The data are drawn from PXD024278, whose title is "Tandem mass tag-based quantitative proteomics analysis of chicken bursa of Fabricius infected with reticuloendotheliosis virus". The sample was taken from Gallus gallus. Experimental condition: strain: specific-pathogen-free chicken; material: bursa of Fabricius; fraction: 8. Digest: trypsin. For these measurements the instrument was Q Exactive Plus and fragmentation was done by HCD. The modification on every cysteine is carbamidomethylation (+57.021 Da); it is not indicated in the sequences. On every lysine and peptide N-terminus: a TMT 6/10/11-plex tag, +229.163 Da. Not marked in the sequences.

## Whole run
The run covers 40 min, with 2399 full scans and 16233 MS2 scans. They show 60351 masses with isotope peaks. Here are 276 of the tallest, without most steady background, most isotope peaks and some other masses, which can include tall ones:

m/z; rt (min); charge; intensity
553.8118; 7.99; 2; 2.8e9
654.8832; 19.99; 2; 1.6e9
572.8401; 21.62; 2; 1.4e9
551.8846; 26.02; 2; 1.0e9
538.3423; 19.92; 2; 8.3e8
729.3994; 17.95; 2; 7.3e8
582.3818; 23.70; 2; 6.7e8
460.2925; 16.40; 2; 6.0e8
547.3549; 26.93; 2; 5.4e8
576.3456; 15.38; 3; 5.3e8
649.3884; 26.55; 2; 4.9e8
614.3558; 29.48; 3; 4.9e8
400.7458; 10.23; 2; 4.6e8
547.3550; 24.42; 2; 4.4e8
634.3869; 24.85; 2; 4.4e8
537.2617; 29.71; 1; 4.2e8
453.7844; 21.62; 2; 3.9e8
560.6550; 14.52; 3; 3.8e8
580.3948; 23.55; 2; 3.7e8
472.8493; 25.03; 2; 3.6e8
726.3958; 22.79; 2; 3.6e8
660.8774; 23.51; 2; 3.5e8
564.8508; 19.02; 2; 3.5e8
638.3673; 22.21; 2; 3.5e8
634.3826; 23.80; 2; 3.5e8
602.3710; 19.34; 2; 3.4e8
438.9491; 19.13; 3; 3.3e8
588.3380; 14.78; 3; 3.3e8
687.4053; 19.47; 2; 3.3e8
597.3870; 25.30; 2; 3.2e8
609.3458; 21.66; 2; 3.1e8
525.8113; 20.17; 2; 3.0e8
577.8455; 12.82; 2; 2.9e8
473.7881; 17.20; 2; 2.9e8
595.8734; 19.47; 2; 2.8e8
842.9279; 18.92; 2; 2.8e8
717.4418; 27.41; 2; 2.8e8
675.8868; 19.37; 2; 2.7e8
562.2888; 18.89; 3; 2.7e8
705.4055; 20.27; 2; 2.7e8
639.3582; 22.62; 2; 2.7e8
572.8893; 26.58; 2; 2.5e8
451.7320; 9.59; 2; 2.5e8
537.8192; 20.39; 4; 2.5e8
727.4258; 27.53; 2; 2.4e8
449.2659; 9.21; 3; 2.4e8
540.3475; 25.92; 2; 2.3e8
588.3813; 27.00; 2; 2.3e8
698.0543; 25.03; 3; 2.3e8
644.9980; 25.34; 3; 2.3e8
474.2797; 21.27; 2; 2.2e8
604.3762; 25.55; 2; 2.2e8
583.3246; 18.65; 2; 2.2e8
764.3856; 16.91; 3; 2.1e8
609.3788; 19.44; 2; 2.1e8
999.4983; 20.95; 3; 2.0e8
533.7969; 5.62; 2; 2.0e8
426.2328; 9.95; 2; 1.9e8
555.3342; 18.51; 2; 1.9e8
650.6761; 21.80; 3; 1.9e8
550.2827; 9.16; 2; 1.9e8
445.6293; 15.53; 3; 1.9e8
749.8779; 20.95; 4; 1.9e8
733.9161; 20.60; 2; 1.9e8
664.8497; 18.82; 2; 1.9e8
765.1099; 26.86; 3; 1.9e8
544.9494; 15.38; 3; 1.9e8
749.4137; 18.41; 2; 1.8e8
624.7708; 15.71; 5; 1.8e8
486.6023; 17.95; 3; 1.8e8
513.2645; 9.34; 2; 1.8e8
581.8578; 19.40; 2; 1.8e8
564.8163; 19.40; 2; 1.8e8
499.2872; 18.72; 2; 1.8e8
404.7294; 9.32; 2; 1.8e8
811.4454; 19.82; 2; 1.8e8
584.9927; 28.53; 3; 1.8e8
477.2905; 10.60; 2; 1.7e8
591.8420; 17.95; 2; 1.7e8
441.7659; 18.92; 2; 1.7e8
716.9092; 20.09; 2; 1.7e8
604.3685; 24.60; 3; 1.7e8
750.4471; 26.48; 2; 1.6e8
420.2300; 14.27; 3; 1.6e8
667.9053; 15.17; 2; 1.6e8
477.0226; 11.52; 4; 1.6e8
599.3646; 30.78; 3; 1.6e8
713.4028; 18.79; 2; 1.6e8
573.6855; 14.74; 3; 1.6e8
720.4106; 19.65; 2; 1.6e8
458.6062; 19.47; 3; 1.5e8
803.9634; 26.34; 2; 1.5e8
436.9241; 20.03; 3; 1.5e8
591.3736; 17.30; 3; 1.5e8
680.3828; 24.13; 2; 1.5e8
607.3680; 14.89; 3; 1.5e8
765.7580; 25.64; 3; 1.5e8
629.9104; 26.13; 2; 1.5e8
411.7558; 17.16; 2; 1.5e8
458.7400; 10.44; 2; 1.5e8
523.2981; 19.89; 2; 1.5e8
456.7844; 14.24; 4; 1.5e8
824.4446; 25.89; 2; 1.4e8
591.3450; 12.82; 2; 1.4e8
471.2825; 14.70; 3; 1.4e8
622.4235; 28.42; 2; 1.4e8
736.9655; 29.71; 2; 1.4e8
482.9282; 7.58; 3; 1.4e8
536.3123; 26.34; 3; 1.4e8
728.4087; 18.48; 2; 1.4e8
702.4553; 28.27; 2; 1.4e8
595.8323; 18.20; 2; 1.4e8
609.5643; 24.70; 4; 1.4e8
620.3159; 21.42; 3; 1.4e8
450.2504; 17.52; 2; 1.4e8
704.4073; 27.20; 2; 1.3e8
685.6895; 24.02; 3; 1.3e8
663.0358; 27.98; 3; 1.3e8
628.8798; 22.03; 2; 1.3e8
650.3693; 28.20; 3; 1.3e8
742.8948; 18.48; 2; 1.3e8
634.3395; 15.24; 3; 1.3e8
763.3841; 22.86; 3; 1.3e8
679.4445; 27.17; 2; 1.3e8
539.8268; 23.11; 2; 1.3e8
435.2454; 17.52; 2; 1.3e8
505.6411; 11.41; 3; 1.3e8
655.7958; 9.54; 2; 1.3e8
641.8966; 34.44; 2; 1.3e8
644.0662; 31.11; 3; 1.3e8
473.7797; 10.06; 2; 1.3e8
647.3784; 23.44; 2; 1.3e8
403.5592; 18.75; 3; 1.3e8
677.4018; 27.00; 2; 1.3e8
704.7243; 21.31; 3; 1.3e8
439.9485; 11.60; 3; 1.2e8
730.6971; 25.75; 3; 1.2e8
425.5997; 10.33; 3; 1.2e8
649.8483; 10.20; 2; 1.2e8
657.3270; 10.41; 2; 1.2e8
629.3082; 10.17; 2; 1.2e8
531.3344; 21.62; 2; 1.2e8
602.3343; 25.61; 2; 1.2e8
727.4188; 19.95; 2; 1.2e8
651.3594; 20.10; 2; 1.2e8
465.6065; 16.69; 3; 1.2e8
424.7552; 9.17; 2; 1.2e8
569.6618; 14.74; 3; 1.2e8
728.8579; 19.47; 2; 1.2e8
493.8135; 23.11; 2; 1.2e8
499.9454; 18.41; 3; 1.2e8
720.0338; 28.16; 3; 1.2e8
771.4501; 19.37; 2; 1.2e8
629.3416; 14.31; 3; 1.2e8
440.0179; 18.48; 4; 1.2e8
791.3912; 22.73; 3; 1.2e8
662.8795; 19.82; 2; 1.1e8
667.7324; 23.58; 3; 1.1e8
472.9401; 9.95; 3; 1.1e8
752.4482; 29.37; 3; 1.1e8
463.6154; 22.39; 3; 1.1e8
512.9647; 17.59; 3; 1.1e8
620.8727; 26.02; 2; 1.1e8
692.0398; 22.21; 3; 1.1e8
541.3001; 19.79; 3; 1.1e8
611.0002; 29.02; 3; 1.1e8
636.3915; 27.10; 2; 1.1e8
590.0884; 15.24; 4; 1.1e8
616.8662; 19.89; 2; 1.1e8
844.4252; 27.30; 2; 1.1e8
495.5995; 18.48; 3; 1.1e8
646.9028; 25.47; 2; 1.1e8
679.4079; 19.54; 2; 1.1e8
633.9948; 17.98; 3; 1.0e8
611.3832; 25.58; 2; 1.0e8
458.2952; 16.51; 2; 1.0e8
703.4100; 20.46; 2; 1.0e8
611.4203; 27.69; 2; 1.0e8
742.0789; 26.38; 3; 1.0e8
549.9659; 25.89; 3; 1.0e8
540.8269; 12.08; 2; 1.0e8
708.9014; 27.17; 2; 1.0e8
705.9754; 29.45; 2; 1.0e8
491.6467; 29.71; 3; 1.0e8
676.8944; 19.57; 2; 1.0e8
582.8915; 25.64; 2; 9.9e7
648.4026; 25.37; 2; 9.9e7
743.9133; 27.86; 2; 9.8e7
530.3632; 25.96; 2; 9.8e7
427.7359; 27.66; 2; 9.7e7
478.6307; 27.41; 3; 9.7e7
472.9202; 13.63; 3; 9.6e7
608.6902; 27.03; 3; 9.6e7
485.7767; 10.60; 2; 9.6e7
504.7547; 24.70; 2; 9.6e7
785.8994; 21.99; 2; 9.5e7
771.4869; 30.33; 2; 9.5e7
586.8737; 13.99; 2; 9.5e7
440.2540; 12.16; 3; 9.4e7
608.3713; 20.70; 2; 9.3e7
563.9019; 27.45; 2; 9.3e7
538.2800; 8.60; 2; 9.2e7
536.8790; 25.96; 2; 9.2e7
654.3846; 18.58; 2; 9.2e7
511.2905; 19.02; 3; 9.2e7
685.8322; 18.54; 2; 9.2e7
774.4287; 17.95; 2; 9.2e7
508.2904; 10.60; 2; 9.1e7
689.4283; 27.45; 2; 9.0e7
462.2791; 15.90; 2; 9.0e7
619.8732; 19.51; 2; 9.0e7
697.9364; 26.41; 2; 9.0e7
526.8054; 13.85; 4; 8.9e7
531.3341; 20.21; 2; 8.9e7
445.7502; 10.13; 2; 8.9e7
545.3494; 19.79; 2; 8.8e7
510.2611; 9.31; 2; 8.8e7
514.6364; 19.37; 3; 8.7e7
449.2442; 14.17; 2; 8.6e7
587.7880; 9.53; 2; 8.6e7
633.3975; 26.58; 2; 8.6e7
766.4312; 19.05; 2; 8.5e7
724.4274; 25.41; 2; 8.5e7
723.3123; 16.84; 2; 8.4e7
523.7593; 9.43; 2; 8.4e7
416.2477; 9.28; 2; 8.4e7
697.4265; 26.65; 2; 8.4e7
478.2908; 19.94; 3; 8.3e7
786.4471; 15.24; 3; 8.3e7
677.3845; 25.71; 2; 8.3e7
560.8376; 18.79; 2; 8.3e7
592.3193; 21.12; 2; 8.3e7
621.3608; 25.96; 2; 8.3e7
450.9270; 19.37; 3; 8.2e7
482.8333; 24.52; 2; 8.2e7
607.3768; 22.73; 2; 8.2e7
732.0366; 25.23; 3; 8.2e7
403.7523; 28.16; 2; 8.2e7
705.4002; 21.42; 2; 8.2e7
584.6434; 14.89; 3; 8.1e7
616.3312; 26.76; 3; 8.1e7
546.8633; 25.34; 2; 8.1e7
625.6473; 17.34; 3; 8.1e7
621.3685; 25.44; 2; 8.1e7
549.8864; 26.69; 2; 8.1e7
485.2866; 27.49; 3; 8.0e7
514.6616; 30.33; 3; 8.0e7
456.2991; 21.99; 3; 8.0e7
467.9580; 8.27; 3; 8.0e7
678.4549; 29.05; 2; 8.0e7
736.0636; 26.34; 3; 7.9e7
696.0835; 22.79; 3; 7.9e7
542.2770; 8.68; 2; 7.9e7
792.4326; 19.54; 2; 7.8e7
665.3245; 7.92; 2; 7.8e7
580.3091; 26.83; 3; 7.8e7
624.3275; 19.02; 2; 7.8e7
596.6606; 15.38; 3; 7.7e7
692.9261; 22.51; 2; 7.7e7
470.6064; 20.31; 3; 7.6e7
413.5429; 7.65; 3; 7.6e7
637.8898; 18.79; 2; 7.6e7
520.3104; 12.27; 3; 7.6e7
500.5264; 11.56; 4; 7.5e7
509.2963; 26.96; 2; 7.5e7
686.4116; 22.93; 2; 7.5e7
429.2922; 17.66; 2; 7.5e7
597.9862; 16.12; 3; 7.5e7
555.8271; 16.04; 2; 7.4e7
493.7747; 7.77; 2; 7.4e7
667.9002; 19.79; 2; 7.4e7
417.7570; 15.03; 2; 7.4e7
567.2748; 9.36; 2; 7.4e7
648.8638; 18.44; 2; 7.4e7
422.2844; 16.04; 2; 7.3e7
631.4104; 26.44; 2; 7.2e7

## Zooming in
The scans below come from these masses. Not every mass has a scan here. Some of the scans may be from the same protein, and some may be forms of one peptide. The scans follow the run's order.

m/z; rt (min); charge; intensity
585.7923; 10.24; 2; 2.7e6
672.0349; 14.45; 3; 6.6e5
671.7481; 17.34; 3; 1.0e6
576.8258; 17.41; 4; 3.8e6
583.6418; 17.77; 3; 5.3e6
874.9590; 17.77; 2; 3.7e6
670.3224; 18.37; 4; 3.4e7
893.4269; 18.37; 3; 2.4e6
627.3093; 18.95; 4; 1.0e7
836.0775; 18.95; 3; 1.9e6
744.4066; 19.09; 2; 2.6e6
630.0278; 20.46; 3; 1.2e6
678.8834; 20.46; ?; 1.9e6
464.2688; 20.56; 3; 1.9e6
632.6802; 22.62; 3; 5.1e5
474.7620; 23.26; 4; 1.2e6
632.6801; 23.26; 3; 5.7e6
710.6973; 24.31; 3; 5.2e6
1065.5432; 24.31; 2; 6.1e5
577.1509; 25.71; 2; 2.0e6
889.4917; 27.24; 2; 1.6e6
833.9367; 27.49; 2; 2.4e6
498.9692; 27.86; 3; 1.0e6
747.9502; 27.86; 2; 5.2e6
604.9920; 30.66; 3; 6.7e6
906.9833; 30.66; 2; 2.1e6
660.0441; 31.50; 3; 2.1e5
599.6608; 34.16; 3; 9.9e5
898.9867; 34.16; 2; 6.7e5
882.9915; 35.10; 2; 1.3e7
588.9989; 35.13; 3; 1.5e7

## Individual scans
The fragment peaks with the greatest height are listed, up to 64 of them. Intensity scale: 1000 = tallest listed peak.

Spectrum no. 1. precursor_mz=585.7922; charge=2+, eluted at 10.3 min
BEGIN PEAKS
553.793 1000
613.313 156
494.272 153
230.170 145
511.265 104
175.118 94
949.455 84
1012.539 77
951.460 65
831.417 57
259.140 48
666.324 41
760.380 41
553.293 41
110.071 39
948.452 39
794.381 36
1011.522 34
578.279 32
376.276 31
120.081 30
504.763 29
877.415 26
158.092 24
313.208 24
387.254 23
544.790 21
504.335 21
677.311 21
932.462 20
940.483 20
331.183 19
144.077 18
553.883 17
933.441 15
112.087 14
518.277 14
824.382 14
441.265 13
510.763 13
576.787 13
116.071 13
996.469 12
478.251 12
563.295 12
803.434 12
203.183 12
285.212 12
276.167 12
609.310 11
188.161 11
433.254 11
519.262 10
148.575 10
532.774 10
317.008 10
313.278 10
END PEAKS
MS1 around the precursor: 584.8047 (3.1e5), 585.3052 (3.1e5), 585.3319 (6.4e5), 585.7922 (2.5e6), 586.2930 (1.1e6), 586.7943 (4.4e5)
Annotation: 175.118: y(1), 276.167: y(2), 494.272: y(4), 666.324: y(6), 794.381: y(7), 677.311: b(4), 824.382: b(5), 996.469: b(7), 158.092: y(1)-NH3, 259.140: y(2)-NH3, 441.265: b(2)-CH4SO, 613.313: b(4)-CH4SO, 760.380: b(5)-CH4SO, 831.417: b(6)-CH4SO, 877.415: b(6)-H2O, 553.793: precursor-CH4SO²⁺, 576.787: precursor-H2O²⁺, 112.087: imm R-NH3, 120.081: imm F, 230.170: cleaved tag
Putative IDs:
* M(+15.99)QGDFATR | 0.95
Source protein: Junctional adhesion molecule 3 (JAM3, A0A8V1A715)

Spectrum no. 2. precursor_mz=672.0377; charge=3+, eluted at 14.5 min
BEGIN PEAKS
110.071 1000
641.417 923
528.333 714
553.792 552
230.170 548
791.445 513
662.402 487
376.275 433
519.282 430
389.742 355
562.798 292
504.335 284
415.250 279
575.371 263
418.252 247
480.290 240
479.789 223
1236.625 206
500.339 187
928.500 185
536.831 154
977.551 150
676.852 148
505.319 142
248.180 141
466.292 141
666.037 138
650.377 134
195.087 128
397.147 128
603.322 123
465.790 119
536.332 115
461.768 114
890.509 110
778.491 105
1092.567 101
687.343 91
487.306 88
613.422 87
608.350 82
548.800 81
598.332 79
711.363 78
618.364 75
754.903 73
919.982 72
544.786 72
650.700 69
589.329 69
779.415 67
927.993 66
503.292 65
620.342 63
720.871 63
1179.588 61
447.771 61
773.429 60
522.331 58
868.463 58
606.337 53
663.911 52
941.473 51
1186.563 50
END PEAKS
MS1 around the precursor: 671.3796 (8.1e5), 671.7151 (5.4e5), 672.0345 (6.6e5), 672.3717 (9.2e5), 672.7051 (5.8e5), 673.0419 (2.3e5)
Annotation: none made
Putative IDs: none found

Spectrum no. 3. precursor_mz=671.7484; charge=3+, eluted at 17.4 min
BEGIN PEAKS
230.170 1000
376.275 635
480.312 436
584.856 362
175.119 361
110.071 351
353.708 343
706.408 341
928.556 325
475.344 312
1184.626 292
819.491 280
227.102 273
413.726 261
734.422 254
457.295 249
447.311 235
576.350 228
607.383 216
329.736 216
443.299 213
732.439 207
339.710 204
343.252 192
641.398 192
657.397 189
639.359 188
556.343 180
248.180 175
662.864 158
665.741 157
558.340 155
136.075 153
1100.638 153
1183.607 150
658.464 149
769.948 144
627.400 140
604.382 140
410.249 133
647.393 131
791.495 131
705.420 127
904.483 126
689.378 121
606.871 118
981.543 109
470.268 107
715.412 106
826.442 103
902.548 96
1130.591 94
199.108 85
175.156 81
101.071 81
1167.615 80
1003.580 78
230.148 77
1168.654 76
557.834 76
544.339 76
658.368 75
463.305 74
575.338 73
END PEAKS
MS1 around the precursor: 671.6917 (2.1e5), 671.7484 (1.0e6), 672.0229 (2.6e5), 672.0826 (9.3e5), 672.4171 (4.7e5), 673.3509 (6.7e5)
Annotation: 376.275: y(1), 475.344: y(2), 604.382: y(3), 732.439: y(4), 902.548: y(6), 1003.580: y(7), 1100.638: y(8), 658.464: b(2), 329.736: b(2)²⁺, 457.295: b(5)²⁺, 556.343: b(7)²⁺, 584.856: b(8)²⁺, 641.398: b(9)²⁺, 705.420: b(10)²⁺, 769.948: b(11)²⁺, 819.491: b(12)²⁺, 715.412: y(4)-NH3, 576.350: b(8)-NH3²⁺, 665.741: precursor-H2O³⁺, 101.071: imm Q, 230.170: cleaved tag
Putative IDs:
* AKPGTPTGIQEVK | 0.99
Source protein: Histone-lysine N-methyltransferase 2C (KMT2C, A0A8V1AA15)

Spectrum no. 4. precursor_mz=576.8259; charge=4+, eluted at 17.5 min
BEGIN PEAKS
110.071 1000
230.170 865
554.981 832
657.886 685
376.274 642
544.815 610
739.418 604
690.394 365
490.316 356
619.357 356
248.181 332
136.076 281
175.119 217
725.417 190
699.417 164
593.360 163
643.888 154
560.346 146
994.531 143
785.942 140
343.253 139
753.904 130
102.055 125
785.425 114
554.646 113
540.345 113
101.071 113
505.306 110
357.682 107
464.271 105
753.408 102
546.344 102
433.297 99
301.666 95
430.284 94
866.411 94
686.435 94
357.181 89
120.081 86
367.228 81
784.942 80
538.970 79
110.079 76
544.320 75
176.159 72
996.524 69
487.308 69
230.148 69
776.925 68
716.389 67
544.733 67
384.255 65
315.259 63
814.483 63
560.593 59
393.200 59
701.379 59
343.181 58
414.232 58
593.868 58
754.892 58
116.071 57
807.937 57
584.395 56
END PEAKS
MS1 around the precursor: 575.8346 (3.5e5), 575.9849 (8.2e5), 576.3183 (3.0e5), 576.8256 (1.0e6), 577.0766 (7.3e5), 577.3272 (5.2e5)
Annotation: 376.274: y(1), 433.297: y(2), 490.316: y(3), 619.357: y(4), 690.394: y(5), 414.232: y(6)²⁺, 343.253: b(1), 584.395: b(4), 699.417: b(5), 593.360: b(7)²⁺, 657.886: b(8)²⁺, 739.418: b(9)²⁺, 807.937: b(10)²⁺, 538.970: b(10)³⁺, 301.666: y(4)-NH3²⁺, 315.259: a(1), 487.308: int(EK), 102.055: imm E, 110.071: imm H, 136.076: imm Y, 230.170: cleaved tag
Putative IDs:
* LLGADEKEYHAEGGK | 0.99
Source protein: Receptor protein-tyrosine kinase (EGFR, A0A8V0XNF4)

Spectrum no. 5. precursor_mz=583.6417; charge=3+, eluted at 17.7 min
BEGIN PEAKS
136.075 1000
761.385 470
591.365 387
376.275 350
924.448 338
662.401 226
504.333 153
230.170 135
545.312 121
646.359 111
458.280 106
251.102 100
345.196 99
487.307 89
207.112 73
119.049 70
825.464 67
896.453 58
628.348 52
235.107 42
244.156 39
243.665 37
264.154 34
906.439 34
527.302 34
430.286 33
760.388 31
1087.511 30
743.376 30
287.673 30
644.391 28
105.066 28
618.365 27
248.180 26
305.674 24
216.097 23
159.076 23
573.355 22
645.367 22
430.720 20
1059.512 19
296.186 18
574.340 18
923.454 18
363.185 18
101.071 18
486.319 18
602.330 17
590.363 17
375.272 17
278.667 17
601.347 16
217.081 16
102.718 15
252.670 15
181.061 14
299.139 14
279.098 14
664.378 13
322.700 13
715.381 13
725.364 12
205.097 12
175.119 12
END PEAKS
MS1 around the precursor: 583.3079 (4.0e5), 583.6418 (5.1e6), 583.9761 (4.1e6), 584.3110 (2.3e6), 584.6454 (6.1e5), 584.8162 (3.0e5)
Annotation: 376.275: y(1), 504.333: y(2), 252.670: y(2)²⁺, 591.365: y(3), 296.186: y(3)²⁺, 662.401: y(4), 825.464: y(5), 345.196: b(1), 458.280: b(2), 545.312: b(3), 646.359: b(4), 761.385: b(5), 924.448: b(6), 1087.511: b(7), 486.319: y(2)-H2O, 487.307: y(2)-NH3, 244.156: y(2)-NH3²⁺, 573.355: y(3)-H2O, 574.340: y(3)-NH3, 287.673: y(3)-NH3²⁺, 644.391: y(4)-H2O, 322.700: y(4)-H2O²⁺, 527.302: b(3)-H2O, 628.348: b(4)-H2O, 743.376: b(5)-H2O, 906.439: b(6)-H2O, 430.286: a(2), 618.365: a(4), 896.453: a(6), 1059.512: a(7), 159.076: int(AS), 207.112: int(YA-CO), 216.097: int(SQ), 217.081: int(TN(+0.98)), 235.107: int(YA), 251.102: int(N(+0.98)Y-CO), 279.098: int(N(+0.98)Y), 101.071: imm Q, 136.075: imm Y, 230.170: cleaved tag
Putative IDs:
* DISTN(+0.98)YYASQK | 0.99
Source protein: Endoplasmin (HSP90B1, P08110)

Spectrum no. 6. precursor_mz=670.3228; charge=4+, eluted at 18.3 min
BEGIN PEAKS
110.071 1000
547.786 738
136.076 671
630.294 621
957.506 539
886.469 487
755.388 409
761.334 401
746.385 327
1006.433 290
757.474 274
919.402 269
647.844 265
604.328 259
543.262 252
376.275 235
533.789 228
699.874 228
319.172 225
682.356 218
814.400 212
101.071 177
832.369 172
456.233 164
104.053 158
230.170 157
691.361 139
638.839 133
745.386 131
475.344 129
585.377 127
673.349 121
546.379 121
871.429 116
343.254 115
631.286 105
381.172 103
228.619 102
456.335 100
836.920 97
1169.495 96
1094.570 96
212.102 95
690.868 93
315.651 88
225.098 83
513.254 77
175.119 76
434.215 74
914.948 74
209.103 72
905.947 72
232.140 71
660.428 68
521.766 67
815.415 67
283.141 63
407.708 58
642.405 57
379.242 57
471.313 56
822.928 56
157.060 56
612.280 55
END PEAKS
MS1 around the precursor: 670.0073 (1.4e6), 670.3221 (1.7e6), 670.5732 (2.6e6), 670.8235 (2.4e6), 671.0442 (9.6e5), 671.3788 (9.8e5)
Annotation: 175.119: y(1), 232.140: y(2), 319.172: y(3), 456.233: y(4), 228.619: y(4)²⁺, 543.262: y(5), 630.294: y(6), 315.651: y(6)²⁺, 761.334: y(7), 381.172: y(7)²⁺, 832.369: y(8), 919.402: y(9), 1006.433: y(10), 1169.495: y(11), 343.254: b(1), 456.335: b(2), 585.377: b(3), 642.405: b(4), 886.469: b(6), 957.506: b(7), 1094.570: b(8), 547.786: b(8)²⁺, 604.328: b(9)²⁺, 647.844: b(10)²⁺, 691.361: b(11)²⁺, 755.388: b(12)²⁺, 836.920: b(13)²⁺, 612.280: y(6)-H2O, 638.839: b(10)-H2O²⁺, 682.356: b(11)-H2O²⁺, 746.385: b(12)-H2O²⁺, 871.429: b(14)-H2O²⁺, 914.948: b(15)-H2O²⁺, 209.103: int(AH), 225.098: int(SH), 101.071: imm Q, 104.053: imm M, 110.071: imm H, 136.076: imm Y, 230.170: cleaved tag
Putative IDs:
* LLEGEDAHISSQYSSAMSSHSGR | 0.99
Source protein: Keratin, type I cytoskeletal 14 (KRT14, Q6PVZ1) (or a close relative)

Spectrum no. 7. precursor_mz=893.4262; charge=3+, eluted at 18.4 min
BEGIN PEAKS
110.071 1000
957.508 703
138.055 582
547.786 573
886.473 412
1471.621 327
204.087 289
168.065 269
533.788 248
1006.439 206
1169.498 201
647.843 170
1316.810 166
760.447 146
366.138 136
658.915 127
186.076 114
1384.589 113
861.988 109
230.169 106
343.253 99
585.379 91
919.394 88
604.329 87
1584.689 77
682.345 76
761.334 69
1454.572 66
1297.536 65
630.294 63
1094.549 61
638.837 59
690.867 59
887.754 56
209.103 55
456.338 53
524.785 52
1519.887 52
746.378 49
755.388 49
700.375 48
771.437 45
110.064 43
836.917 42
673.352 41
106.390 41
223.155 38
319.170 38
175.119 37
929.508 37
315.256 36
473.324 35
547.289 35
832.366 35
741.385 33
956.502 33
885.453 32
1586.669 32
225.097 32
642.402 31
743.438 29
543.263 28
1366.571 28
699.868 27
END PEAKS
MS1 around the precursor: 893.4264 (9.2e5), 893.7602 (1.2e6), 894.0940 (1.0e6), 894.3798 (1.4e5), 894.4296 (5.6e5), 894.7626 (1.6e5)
The same neutral mass as scan 6, in a different charge state and at about the same time. Recurring here: that scan's y(3), y(5), y(6), y(7), y(8), y(9), y(10) and y(11).
Annotation: 175.119: y(1), 319.170: y(3), 543.263: y(5), 630.294: y(6), 761.334: y(7), 832.366: y(8), 919.394: y(9), 1006.439: y(10), 1169.498: y(11), 1384.589: y(13), 1471.621: y(14), 1584.689: y(15), 343.253: b(1), 456.338: b(2), 585.379: b(3), 642.402: b(4), 771.437: b(5), 886.473: b(6), 957.508: b(7), 547.786: b(8)²⁺, 604.329: b(9)²⁺, 647.843: b(10)²⁺, 755.388: b(12)²⁺, 836.917: b(13)²⁺, 1366.571: y(13)-H2O, 638.837: b(10)-H2O²⁺, 746.378: b(12)-H2O²⁺, 315.256: a(1), 929.508: a(7), 887.754: precursor-NH3³⁺, 209.103: int(AH), 225.097: int(SH), 110.071: imm H, 230.169: cleaved tag
Putative IDs:
* LLEGEDAHISSQYSSAMSSHSGR | 0.99
Source protein: Keratin, type I cytoskeletal 14 (KRT14, Q6PVZ1) (or a close relative)

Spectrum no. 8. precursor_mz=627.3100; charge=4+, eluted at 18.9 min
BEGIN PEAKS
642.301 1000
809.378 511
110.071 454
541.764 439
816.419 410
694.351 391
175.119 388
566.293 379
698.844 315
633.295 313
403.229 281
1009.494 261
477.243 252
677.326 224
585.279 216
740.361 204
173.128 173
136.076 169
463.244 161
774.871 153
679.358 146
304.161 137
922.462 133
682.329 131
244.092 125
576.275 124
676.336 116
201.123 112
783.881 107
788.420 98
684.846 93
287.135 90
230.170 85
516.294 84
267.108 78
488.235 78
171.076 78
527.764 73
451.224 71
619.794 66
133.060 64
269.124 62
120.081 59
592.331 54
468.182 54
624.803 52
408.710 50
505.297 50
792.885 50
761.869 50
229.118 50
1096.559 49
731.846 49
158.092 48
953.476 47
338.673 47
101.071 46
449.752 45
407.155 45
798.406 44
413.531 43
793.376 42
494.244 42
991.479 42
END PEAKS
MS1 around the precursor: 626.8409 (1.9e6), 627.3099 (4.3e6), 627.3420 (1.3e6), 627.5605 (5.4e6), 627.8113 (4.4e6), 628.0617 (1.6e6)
Annotation: 175.119: y(1), 304.161: y(2), 403.229: y(3), 566.293: y(4), 694.351: y(5), 809.378: y(6), 922.462: y(7), 1009.494: y(8), 505.297: b(2), 592.331: b(3), 679.358: b(4), 816.419: b(5), 408.710: b(5)²⁺, 953.476: b(6), 477.243: b(6)²⁺, 541.764: b(7)²⁺, 585.279: b(8)²⁺, 642.301: b(9)²⁺, 698.844: b(10)²⁺, 792.885: b(12)²⁺, 158.092: y(1)-NH3, 287.135: y(2)-NH3, 676.336: y(5)-H2O, 677.326: y(5)-NH3, 338.673: y(5)-H2O²⁺, 991.479: y(8)-H2O, 798.406: b(5)-H2O, 576.275: b(8)-H2O²⁺, 633.295: b(9)-H2O²⁺, 740.361: b(11)-H2O²⁺, 783.881: b(12)-H2O²⁺, 788.420: a(5), 173.128: int(SL-CO), 201.123: int(SL), 229.118: int(LD), 244.092: int(DQ), 267.108: int(HE), 407.155: int(DQY), 468.182: int(HESN), 101.071: imm Q, 110.071: imm H, 120.081: imm F, 136.076: imm Y, 230.170: cleaved tag
Putative IDs:
* FQSSHHESNLTSLDQYVER | 0.99
Source protein: Endoplasmin (HSP90B1, P08110)

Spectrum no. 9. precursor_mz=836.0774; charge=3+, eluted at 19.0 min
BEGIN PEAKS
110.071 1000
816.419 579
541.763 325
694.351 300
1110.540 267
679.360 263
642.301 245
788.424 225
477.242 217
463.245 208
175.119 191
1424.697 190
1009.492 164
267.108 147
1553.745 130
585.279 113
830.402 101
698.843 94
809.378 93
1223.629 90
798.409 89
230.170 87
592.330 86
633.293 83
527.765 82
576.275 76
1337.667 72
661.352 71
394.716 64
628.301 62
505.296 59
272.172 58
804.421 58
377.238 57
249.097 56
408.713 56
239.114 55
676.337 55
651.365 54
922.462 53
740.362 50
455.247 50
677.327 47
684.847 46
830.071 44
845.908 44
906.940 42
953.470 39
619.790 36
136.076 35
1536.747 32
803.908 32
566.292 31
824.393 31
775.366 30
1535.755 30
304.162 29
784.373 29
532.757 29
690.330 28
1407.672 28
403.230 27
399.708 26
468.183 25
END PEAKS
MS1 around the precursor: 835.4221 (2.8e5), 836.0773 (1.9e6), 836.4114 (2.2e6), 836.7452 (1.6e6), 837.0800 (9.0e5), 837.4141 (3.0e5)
Same neutral mass as scan 8, at another charge and at about the same time. Recurring here: scan 8's y(1), y(2), y(3), y(4), y(5), y(6), y(7) and y(8).
Annotation: 175.119: y(1), 304.162: y(2), 403.230: y(3), 566.292: y(4), 694.351: y(5), 809.378: y(6), 922.462: y(7), 1009.492: y(8), 1110.540: y(9), 1223.629: y(10), 1337.667: y(11), 1424.697: y(12), 1553.745: y(13), 845.908: y(14)²⁺, 377.238: b(1), 505.296: b(2), 592.330: b(3), 679.360: b(4), 816.419: b(5), 408.713: b(5)²⁺, 953.470: b(6), 477.242: b(6)²⁺, 541.763: b(7)²⁺, 585.279: b(8)²⁺, 642.301: b(9)²⁺, 698.843: b(10)²⁺, 906.940: b(14)²⁺, 676.337: y(5)-H2O, 677.327: y(5)-NH3, 1407.672: y(12)-NH3, 661.352: b(4)-H2O, 798.409: b(5)-H2O, 399.708: b(5)-H2O²⁺, 532.757: b(7)-H2O²⁺, 576.275: b(8)-H2O²⁺, 633.293: b(9)-H2O²⁺, 690.330: b(10)-NH3²⁺, 740.362: b(11)-H2O²⁺, 784.373: b(12)-NH3²⁺, 651.365: a(4), 788.424: a(5), 830.071: precursor-H2O³⁺, 830.402: precursor-NH3³⁺, 239.114: int(HE-CO), 249.097: int(HE-H2O), 267.108: int(HE), 468.183: int(HESN), 110.071: imm H, 136.076: imm Y, 230.170: cleaved tag
Putative IDs:
* FQSSHHESNLTSLDQYVER | 0.99
Source protein: Endoplasmin (HSP90B1, P08110)

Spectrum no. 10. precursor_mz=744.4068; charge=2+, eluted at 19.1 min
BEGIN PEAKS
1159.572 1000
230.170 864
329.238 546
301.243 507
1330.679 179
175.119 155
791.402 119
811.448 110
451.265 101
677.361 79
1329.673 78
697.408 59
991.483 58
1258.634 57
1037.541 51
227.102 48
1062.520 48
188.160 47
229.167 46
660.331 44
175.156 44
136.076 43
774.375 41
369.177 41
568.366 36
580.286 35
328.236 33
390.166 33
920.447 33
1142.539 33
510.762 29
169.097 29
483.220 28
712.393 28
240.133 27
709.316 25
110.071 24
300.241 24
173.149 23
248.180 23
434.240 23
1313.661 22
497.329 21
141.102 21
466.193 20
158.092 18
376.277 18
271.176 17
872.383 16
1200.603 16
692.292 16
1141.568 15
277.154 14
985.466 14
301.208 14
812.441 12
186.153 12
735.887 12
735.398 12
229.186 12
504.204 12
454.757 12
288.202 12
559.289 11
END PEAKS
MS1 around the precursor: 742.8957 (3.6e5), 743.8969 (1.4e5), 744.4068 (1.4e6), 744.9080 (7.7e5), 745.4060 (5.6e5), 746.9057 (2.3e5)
Annotation: 175.119: y(1), 288.202: y(2), 451.265: y(3), 677.361: y(5), 791.402: y(6), 920.447: y(7), 991.483: y(8), 1062.520: y(9), 1159.572: y(10), 580.286: y(10)²⁺, 329.238: b(1), 497.329: b(3), 568.366: b(4), 697.408: b(5), 811.448: b(6), 1037.541: b(8), 1200.603: b(9), 158.092: y(1)-NH3, 271.176: y(2)-NH3, 434.240: y(3)-NH3, 660.331: y(5)-NH3, 774.375: y(6)-NH3, 1141.568: y(10)-H2O, 1142.539: y(10)-NH3, 301.243: a(1), 735.398: precursor-H2O²⁺, 735.887: precursor-NH3²⁺, 141.102: int(PA-CO), 169.097: int(PA), 227.102: int(PE), 240.133: int(PAA), 277.154: int(YL), 369.177: int(PAAE), 390.166: int(PEY), 483.220: int(PAAEN), 136.076: imm Y, 230.170: cleaved tag
Putative IDs:
* VPAAENPEYLR | 0.99
Source protein: Receptor protein-tyrosine kinase (EGFR, A0A8V0XNF4)

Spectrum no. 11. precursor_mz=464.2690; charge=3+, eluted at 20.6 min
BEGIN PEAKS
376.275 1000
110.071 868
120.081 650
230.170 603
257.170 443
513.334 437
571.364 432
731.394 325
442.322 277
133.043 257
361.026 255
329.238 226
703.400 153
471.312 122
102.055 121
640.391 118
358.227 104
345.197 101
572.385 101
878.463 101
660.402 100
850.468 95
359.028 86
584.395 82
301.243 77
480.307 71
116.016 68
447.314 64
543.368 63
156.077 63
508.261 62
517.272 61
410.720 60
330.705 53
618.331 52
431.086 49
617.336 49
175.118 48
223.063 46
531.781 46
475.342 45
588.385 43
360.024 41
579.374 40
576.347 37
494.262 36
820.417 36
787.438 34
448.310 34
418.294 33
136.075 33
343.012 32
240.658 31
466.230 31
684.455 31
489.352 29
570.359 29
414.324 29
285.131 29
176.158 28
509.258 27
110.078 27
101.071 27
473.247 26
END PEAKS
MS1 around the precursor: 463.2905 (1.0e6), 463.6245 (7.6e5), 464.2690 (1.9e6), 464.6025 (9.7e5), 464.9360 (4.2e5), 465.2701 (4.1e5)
Annotation: 376.275: y(1), 513.334: y(2), 257.170: y(2)²⁺, 660.402: y(3), 330.705: y(3)²⁺, 410.720: y(4)²⁺, 531.781: y(6)²⁺, 329.238: b(1), 442.322: b(2), 571.364: b(3), 731.394: b(4), 878.463: b(5), 508.261: b(6)²⁺, 301.243: a(1), 414.324: a(2), 543.368: a(3), 703.400: a(4), 850.468: a(5), 285.131: int(FH), 102.055: imm E, 110.071: imm H, 120.081: imm F, 133.043: imm C(cam), 230.170: cleaved tag
Putative IDs:
* VLECFHK | 0.99
Source protein: non-specific serine/threonine protein kinase (MAPKAPK3, A0A8V1ACK0)

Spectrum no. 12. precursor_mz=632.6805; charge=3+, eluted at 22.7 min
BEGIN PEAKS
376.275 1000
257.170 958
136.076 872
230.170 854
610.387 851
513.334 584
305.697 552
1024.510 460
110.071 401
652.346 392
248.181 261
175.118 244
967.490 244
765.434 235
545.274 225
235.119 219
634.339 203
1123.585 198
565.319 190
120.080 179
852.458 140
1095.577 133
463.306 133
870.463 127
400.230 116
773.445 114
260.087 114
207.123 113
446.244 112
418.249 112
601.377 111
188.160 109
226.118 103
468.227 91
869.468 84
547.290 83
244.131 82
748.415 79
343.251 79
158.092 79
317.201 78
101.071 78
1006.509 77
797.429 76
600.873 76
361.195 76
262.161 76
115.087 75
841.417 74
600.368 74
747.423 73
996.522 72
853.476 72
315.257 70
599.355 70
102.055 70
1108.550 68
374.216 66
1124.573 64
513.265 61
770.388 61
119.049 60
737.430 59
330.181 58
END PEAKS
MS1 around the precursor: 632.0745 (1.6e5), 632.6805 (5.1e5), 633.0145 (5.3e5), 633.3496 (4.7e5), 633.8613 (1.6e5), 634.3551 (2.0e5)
Annotation: 376.275: y(1), 513.334: y(2), 257.170: y(2)²⁺, 610.387: y(3), 305.697: y(3)²⁺, 773.445: y(4), 317.201: b(1), 418.249: b(2), 565.319: b(3), 652.346: b(4), 765.434: b(5), 852.458: b(6), 967.490: b(7), 1024.510: b(8), 1123.585: b(9), 634.339: b(4)-H2O, 747.423: b(5)-H2O, 1006.509: b(8)-H2O, 996.522: a(8), 207.123: int(PH-CO), 235.119: int(PH), 260.087: int(SN(+0.98)G), 110.071: imm H, 120.080: imm F, 136.076: imm Y, 230.170: cleaved tag
Putative IDs:
* STFSLSN(+0.98)GVYPHK | 0.98
Source protein: 60S ribosomal protein L6 (Q8UWG7)

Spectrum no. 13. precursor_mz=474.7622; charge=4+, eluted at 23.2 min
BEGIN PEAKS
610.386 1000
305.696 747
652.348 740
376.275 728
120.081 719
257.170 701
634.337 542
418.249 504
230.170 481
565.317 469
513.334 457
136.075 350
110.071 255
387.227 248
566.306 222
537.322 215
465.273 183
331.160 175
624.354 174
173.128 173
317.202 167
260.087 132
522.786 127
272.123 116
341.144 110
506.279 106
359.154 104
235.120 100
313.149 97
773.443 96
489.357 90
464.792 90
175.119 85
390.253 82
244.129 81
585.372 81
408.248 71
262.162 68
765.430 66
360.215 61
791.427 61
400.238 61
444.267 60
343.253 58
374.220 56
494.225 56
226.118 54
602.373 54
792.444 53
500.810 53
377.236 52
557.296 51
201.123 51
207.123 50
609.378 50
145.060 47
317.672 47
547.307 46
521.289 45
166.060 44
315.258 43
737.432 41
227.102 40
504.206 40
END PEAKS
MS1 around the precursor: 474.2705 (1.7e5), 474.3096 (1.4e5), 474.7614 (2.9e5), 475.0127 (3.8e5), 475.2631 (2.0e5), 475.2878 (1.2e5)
The same neutral mass as scan 12, in a different charge state. Shared peaks include that scan's b(4), b(5), y(1), y(2), y(2)²⁺, y(3), y(3)²⁺ and y(4).
Annotation: 376.275: y(1), 513.334: y(2), 257.170: y(2)²⁺, 610.386: y(3), 305.696: y(3)²⁺, 773.443: y(4), 387.227: y(4)²⁺, 465.273: y(6)²⁺, 522.786: y(7)²⁺, 566.306: y(8)²⁺, 317.202: b(1), 418.249: b(2), 565.317: b(3), 652.348: b(4), 765.430: b(5), 557.296: y(8)-H2O²⁺, 400.238: b(2)-H2O, 547.307: b(3)-H2O, 634.337: b(4)-H2O, 390.253: a(2), 537.322: a(3), 624.354: a(4), 173.128: int(SL-CO), 201.123: int(SL), 207.123: int(PH-CO), 235.120: int(PH), 260.087: int(SN(+0.98)G), 272.123: int(N(+0.98)GV), 359.154: int(SN(+0.98)GV), 110.071: imm H, 120.081: imm F, 136.075: imm Y, 230.170: cleaved tag
Putative IDs:
* STFSLSN(+0.98)GVYPHK | 0.99
Source protein: 60S ribosomal protein L6 (Q8UWG7)

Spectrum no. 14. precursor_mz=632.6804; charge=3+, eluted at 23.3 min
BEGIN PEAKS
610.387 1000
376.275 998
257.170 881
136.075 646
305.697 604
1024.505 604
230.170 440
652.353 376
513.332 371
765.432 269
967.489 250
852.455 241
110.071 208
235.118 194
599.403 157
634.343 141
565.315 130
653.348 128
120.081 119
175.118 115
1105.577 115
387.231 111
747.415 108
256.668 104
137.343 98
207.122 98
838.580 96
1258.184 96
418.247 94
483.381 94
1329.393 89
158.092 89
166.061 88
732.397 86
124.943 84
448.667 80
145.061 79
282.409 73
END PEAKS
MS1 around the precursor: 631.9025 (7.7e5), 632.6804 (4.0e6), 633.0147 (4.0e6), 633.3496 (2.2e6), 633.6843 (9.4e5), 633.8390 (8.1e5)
Same precursor as scan 12. Recurring here: scan 12's b(6), b(7), b(8), y(1), y(2), y(2)²⁺, y(3) and y(3)²⁺.
Annotation: 376.275: y(1), 513.332: y(2), 257.170: y(2)²⁺, 610.387: y(3), 305.697: y(3)²⁺, 387.231: y(4)²⁺, 418.247: b(2), 565.315: b(3), 652.353: b(4), 765.432: b(5), 852.455: b(6), 967.489: b(7), 1024.505: b(8), 634.343: b(4)-H2O, 747.415: b(5)-H2O, 1105.577: b(9)-H2O, 207.122: int(PH-CO), 235.118: int(PH), 110.071: imm H, 120.081: imm F, 136.075: imm Y, 230.170: cleaved tag
Putative IDs:
* STFSLSN(+0.98)GVYPHK | 0.90
Source protein: 60S ribosomal protein L6 (Q8UWG7)

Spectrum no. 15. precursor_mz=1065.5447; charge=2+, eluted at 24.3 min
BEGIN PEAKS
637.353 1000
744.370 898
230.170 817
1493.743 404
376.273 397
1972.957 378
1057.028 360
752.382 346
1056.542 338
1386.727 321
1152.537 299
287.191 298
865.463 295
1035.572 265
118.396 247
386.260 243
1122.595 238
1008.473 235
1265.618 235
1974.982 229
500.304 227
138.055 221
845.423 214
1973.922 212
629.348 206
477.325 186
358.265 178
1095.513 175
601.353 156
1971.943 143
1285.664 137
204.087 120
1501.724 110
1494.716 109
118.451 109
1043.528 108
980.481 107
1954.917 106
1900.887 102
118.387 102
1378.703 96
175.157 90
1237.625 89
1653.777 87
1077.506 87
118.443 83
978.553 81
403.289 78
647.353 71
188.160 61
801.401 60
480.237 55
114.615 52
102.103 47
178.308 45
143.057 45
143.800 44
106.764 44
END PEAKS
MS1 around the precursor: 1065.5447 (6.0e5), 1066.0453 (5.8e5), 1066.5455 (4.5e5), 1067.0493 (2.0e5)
Annotation: 376.273: y(1), 477.325: y(2), 637.353: y(3), 752.382: y(4), 865.463: y(5), 978.553: y(6), 1035.572: y(7), 1122.595: y(8), 1285.664: y(9), 1386.727: y(10), 1501.724: y(11), 287.191: b(1), 386.260: b(2), 500.304: b(3), 629.348: b(4), 744.370: b(5), 845.423: b(6), 1008.473: b(7), 1095.513: b(8), 1152.537: b(9), 1265.618: b(10), 1378.703: b(11), 1493.743: b(12), 1653.777: b(13), 1077.506: b(8)-H2O, 358.265: a(2), 601.353: a(4), 980.481: a(7), 1237.625: a(10), 1056.542: precursor-H2O²⁺, 1057.028: precursor-NH3²⁺, 230.170: cleaved tag
Putative IDs:
* GVNEDTYSGILDCTK | 0.99
Source protein: Mitochondrial glutamate carrier 1 (SLC25A22, A0A8V0ZTQ5)

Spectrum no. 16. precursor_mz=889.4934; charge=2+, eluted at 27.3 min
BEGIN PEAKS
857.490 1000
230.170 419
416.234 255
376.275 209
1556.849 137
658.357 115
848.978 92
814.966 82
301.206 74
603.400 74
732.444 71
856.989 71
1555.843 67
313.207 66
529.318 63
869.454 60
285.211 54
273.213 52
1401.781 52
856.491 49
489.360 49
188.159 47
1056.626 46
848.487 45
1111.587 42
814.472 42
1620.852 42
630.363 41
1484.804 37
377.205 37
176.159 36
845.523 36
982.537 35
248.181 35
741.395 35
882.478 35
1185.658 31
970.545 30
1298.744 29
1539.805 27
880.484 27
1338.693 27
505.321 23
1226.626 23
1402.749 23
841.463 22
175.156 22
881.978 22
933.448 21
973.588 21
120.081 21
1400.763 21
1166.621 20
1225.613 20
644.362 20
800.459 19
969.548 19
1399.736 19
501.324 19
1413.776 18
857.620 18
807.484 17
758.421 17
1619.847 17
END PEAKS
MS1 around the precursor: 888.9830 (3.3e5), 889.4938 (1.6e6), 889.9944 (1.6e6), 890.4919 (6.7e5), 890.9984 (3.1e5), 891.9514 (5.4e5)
Annotation: 376.275: y(1), 489.360: y(2), 603.400: y(3), 732.444: y(4), 845.523: y(5), 973.588: y(6), 301.206: b(1), 416.234: b(2), 529.318: b(3), 658.357: b(4), 933.448: b(6), 1056.626: y(7)-CH4SO, 1185.658: y(8)-CH4SO, 1298.744: y(9)-CH4SO, 1413.776: y(10)-CH4SO, 741.395: b(5)-CH4SO, 869.454: b(6)-CH4SO, 982.537: b(7)-CH4SO, 1111.587: b(8)-CH4SO, 273.213: a(1), 501.324: a(3), 630.363: a(4), 857.490: precursor-CH4SO²⁺, 880.484: precursor-H2O²⁺, 230.170: cleaved tag
Putative IDs:
* ADLEM(+15.99)QIENLK | 0.99
Source protein: Keratin, type I cytoskeletal 14 (KRT14, Q6PVZ1) (or a close relative)

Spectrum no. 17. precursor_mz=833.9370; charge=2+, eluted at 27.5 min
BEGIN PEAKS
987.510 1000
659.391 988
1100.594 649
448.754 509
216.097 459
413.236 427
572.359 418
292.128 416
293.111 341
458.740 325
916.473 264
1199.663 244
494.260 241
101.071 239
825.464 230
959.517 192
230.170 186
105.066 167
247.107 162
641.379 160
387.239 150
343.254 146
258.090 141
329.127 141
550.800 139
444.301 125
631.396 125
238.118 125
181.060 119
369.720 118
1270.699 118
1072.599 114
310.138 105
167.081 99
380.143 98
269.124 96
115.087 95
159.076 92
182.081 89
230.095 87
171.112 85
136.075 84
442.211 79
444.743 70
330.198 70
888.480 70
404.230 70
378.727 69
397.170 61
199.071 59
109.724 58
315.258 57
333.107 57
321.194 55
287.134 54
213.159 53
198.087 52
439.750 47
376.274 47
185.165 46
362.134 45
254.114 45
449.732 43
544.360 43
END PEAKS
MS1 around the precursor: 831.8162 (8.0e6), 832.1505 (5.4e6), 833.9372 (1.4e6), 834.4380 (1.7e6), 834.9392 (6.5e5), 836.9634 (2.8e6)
Annotation: 182.081: y(1), 310.138: y(2), 397.170: y(3), 343.254: b(1), 444.301: b(2), 572.359: b(3), 659.391: b(4), 916.473: b(6), 987.510: b(7), 1100.594: b(8), 1199.663: b(9), 1270.699: b(10), 292.128: y(2)-H2O, 293.111: y(2)-NH3, 380.143: y(3)-NH3, 641.379: b(4)-H2O, 315.258: a(1), 544.360: a(3), 631.396: a(4), 888.480: a(6), 959.517: a(7), 1072.599: a(8), 159.076: int(AS), 171.112: int(VA), 185.165: int(LV-CO), 198.087: int(QS-H2O), 213.159: int(LV), 216.097: int(QS), 230.095: int(PC-CO), 258.090: int(PC), 269.124: int(ASQ-H2O), 287.134: int(ASQ), 329.127: int(PCA), 442.211: int(PCAL), 101.071: imm Q, 136.075: imm Y, 230.170: cleaved tag
Putative IDs:
* LTQSPCALVASQY | 0.99
Source protein: Endoplasmin (HSP90B1, P08110)

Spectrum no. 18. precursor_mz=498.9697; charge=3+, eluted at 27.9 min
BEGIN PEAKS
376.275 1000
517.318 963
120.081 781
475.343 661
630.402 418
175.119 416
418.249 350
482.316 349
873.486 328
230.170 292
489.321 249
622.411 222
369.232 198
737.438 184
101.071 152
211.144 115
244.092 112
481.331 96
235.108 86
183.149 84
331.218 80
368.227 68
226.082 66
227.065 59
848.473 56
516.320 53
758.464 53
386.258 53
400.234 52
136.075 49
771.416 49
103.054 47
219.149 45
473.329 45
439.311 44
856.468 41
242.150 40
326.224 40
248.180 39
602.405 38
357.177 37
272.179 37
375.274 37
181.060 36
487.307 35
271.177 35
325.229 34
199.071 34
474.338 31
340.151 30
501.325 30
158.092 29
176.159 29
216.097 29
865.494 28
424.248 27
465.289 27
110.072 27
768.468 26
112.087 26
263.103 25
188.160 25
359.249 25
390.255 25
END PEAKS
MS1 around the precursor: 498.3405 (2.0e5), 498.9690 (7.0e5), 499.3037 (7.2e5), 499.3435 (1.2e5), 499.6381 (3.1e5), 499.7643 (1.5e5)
Annotation: 376.275: y(1), 475.343: y(2), 622.411: y(3), 737.438: y(4), 865.494: y(5), 331.218: b(1), 418.249: b(2), 517.318: b(3), 630.402: b(4), 758.464: b(5), 873.486: b(6), 359.249: y(1)-NH3, 848.473: y(5)-NH3, 424.248: y(5)-H2O²⁺, 400.234: b(2)-H2O, 856.468: b(6)-NH3, 390.255: a(2), 489.321: a(3), 602.405: a(4), 216.097: int(QD-CO), 235.108: int(DF-CO), 242.150: int(IQ), 244.092: int(QD), 263.103: int(DF), 357.177: int(IQD), 101.071: imm Q, 120.081: imm F, 230.170: cleaved tag
Putative IDs:
* TSVIQDFVK | 0.99
Source protein: CGG triplet repeat binding protein 1 (CGGBP1, A0A1D5NUG1)

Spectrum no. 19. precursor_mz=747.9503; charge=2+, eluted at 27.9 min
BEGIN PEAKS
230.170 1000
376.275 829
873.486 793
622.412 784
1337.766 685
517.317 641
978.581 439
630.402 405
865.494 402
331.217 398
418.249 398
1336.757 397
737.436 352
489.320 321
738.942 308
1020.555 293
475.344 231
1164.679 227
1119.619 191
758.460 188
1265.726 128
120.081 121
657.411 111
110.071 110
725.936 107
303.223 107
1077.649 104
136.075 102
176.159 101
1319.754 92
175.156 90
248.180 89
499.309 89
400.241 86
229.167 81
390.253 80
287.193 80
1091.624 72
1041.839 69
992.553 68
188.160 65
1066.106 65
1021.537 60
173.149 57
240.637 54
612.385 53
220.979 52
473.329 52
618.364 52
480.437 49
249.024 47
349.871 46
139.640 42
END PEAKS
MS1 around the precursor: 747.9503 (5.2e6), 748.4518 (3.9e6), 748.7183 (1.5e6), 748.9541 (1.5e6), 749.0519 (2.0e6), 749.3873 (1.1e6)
The same neutral mass as scan 18, in a different charge state and at about the same time. Recurring here: that scan's b(4), b(5), b(6), y(1), y(2), y(3), y(4) and y(5).
Annotation: 376.275: y(1), 475.344: y(2), 622.412: y(3), 737.436: y(4), 865.494: y(5), 978.581: y(6), 1077.649: y(7), 1164.679: y(8), 331.217: b(1), 418.249: b(2), 517.317: b(3), 630.402: b(4), 758.460: b(5), 873.486: b(6), 1020.555: b(7), 1119.619: b(8), 400.241: b(2)-H2O, 499.309: b(3)-H2O, 612.385: b(4)-H2O, 303.223: a(1), 390.253: a(2), 489.320: a(3), 992.553: a(7), 1091.624: a(8), 738.942: precursor-H2O²⁺, 120.081: imm F, 230.170: cleaved tag
Putative IDs:
* TSVIQDFVK | 0.99
Source protein: CGG triplet repeat binding protein 1 (CGGBP1, A0A1D5NUG1)

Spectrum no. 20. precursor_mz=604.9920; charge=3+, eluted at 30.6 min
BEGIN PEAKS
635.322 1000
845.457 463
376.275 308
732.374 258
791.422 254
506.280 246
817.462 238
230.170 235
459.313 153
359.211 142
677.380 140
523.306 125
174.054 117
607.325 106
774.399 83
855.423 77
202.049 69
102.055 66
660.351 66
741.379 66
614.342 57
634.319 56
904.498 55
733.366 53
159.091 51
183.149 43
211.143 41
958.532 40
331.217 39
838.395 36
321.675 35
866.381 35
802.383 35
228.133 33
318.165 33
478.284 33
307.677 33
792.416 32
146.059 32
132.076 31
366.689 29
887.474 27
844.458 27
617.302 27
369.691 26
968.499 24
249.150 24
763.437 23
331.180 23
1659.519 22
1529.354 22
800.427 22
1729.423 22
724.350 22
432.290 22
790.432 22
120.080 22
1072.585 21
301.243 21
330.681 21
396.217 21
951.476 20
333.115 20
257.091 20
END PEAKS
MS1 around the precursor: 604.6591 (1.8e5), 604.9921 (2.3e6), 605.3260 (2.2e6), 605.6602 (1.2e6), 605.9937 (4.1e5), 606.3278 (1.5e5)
Annotation: 376.275: y(1), 523.306: y(2), 741.379: y(3), 855.423: y(4), 968.499: y(5), 359.211: b(1), 506.280: b(2), 635.322: b(3), 732.374: b(4), 845.457: b(5), 958.532: b(6), 1072.585: b(7), 459.313: y(2)-CH4SO, 677.380: y(3)-CH4SO, 724.350: y(3)-NH3, 791.422: y(4)-CH4SO, 838.395: y(4)-NH3, 951.476: y(5)-NH3, 331.217: a(1), 478.284: a(2), 607.325: a(3), 817.462: a(5), 183.149: int(PL-CO), 211.143: int(PL), 228.133: int(LN), 102.055: imm E, 120.080: imm F, 159.091: imm W, 230.170: cleaved tag
Putative IDs:
* EFEPLLNW(+31.99)M(+15.99)K | 0.90
Source protein: Endoplasmin (HSP90B1, P08110)

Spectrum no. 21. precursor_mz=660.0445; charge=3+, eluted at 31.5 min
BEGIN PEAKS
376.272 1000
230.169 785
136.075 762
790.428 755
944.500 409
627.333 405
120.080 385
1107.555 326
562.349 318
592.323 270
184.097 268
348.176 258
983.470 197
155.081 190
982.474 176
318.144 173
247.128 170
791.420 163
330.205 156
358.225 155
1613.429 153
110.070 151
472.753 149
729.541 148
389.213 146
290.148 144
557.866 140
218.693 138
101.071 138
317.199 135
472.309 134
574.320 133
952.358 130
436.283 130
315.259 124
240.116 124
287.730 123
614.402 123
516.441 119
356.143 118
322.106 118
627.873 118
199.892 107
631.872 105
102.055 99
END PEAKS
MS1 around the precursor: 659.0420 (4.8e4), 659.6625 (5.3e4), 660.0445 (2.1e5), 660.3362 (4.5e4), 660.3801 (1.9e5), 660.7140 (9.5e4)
Annotation: 376.272: y(1), 562.349: y(2), 330.205: y(3)²⁺, 436.283: y(5)²⁺, 358.225: b(1), 592.323: b(3), 790.428: b(5), 944.500: b(7), 1107.555: b(8), 574.320: b(3)-H2O, 155.081: int(PG), 318.144: int(PGY), 101.071: imm Q, 120.080: imm F, 136.075: imm Y, 230.169: cleaved tag
Putative IDs:
* QFSPTPGYVIPWK | 0.95
Source protein: Histone-lysine N-methyltransferase 2C (KMT2C, A0A8V1AA15)

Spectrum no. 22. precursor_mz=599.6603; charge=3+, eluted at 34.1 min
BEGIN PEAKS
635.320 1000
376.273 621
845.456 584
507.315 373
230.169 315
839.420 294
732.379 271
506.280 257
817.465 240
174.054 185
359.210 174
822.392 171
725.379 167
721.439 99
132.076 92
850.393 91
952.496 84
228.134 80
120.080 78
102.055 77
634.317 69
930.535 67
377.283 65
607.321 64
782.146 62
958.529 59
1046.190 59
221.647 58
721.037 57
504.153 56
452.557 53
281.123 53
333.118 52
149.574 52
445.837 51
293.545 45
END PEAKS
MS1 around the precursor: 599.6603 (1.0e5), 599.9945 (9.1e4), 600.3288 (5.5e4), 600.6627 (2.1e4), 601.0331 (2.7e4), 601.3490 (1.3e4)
Against scan 20, the neutral mass is about 16.00 Da lighter. Recurring here: scan 20's b(1), b(2), b(3), b(4), b(5), b(6) and y(1). Moved by the same mass: scan 20's y(2) to 507.315, y(3) to 725.379, y(4) to 839.420, y(5) to 952.496.
Annotation: 376.273: y(1), 507.315: y(2), 725.379: y(3), 839.420: y(4), 952.496: y(5), 359.210: b(1), 506.280: b(2), 635.320: b(3), 732.379: b(4), 845.456: b(5), 958.529: b(6), 822.392: y(4)-NH3, 607.321: a(3), 817.465: a(5), 228.134: int(LN), 333.118: int(NW(+31.99)), 102.055: imm E, 120.080: imm F, 230.169: cleaved tag
Putative IDs:
* EFEPLLNW(+31.99)MK | 0.90
Source protein: Endoplasmin (HSP90B1, P08110)

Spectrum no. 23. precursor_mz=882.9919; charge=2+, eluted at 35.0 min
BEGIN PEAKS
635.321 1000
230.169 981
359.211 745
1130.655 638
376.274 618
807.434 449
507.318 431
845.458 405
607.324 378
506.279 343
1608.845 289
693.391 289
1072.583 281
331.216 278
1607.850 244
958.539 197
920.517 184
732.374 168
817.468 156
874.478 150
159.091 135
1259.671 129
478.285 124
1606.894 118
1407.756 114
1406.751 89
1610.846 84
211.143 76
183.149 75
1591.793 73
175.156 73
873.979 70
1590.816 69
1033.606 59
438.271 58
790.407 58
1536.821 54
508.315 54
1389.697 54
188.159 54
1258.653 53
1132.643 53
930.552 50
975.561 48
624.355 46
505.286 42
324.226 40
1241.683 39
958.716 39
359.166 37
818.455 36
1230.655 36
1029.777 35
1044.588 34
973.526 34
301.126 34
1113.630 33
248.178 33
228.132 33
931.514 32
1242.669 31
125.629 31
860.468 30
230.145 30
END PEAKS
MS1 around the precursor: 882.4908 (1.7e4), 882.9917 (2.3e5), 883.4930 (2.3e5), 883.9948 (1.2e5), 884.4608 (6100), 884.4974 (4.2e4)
Relative to scan 22, this peptide measures about 31.99 Da lighter. Recurring here: that scan's b(1), b(2), b(3), b(4), b(5), b(6), y(1) and y(2). Shifted by that mass: scan 22's y(3) to 693.391, y(4) to 807.434, y(5) to 920.517.
Annotation: 376.274: y(1), 507.318: y(2), 693.391: y(3), 807.434: y(4), 920.517: y(5), 1033.606: y(6), 1130.655: y(7), 359.211: b(1), 506.279: b(2), 635.321: b(3), 732.374: b(4), 845.458: b(5), 958.539: b(6), 1072.583: b(7), 1258.653: b(8), 1389.697: b(9), 790.407: y(4)-NH3, 1113.630: y(7)-NH3, 1241.683: y(8)-H2O, 1242.669: y(8)-NH3, 331.216: a(1), 478.285: a(2), 607.324: a(3), 930.552: a(6), 1044.588: a(7), 873.979: precursor-H2O²⁺, 874.478: precursor-NH3²⁺, 183.149: int(PL-CO), 211.143: int(PL), 228.132: int(LN), 301.126: int(NW), 324.226: int(PLL), 438.271: int(PLLN), 159.091: imm W, 230.169: cleaved tag
Putative IDs:
* EFEPLLNWMK | 0.99
Source protein: Endoplasmin (HSP90B1, P08110)

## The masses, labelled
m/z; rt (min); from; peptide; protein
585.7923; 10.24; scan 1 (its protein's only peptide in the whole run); M(+15.99)QGDFATR; JAM3 (rests on one peptide)
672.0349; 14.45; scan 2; unknown; -
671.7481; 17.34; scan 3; AKPGTPTGIQEVK; KMT2C
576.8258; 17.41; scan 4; LLGADEKEYHAEGGK; EGFR
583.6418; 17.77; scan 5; DISTN(+0.98)YYASQK; HSP90B1
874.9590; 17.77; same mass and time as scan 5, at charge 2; DISTN(+0.98)YYASQK; HSP90B1
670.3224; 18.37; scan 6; LLEGEDAHISSQYSSAMSSHSGR; KRT14 (or a close relative)
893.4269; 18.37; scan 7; LLEGEDAHISSQYSSAMSSHSGR; KRT14 (or a close relative)
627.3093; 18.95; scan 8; FQSSHHESNLTSLDQYVER; HSP90B1
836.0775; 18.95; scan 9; FQSSHHESNLTSLDQYVER; HSP90B1
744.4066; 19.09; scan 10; VPAAENPEYLR; EGFR
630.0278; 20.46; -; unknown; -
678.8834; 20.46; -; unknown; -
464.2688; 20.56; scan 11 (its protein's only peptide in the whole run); VLECFHK; MAPKAPK3 (rests on one peptide)
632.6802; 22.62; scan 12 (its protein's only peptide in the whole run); STFSLSN(+0.98)GVYPHK; 60S ribosomal protein L6 (Q8UWG7) (rests on one peptide)
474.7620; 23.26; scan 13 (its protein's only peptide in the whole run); STFSLSN(+0.98)GVYPHK; 60S ribosomal protein L6 (Q8UWG7) (rests on one peptide)
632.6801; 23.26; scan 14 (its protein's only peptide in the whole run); STFSLSN(+0.98)GVYPHK; 60S ribosomal protein L6 (Q8UWG7) (rests on one peptide)
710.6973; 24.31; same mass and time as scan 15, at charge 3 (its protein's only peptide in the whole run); GVNEDTYSGILDCTK; SLC25A22 (rests on one peptide)
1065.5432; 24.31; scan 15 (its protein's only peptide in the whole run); GVNEDTYSGILDCTK; SLC25A22 (rests on one peptide)
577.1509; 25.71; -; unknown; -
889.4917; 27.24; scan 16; ADLEM(+15.99)QIENLK; KRT14 (or a close relative)
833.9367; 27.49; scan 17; LTQSPCALVASQY; HSP90B1
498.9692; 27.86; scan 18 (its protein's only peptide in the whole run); TSVIQDFVK; CGGBP1 (rests on one peptide)
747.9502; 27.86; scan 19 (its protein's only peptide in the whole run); TSVIQDFVK; CGGBP1 (rests on one peptide)
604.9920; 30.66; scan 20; EFEPLLNW(+31.99)M(+15.99)K; HSP90B1
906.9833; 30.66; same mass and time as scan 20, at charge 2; EFEPLLNW(+31.99)M(+15.99)K; HSP90B1
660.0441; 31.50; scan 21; QFSPTPGYVIPWK; KMT2C
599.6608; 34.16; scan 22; EFEPLLNW(+31.99)MK; HSP90B1
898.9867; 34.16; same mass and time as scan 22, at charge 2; EFEPLLNW(+31.99)MK; HSP90B1
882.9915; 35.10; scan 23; EFEPLLNWMK; HSP90B1
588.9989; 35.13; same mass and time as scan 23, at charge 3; EFEPLLNWMK; HSP90B1

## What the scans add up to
- Scans 3 and 21: 2 peptides of Histone-lysine N-methyltransferase 2C (KMT2C, A0A8V1AA15). These scans cover residues 156-168 and 3723-3735 of its 4990 residues.
- Scans 4 and 10: 2 peptides of Receptor protein-tyrosine kinase (EGFR, A0A8V0XNF4). These scans cover residues 895-909 and 1225-1235 of its 1248 residues.
- Scans 5, 8, 9, 17, 20, 22 and 23: 4 peptides of Endoplasmin (HSP90B1, P08110). These scans cover residues 511-529, 613-622, 639-651 and 671-681 of its 795 residues.
- Scans 6, 7 and 16: 2 peptides of Keratin, type I cytoskeletal 14 (KRT14, Q6PVZ1). These scans cover residues 227-237 and 412-434 of its 467 residues.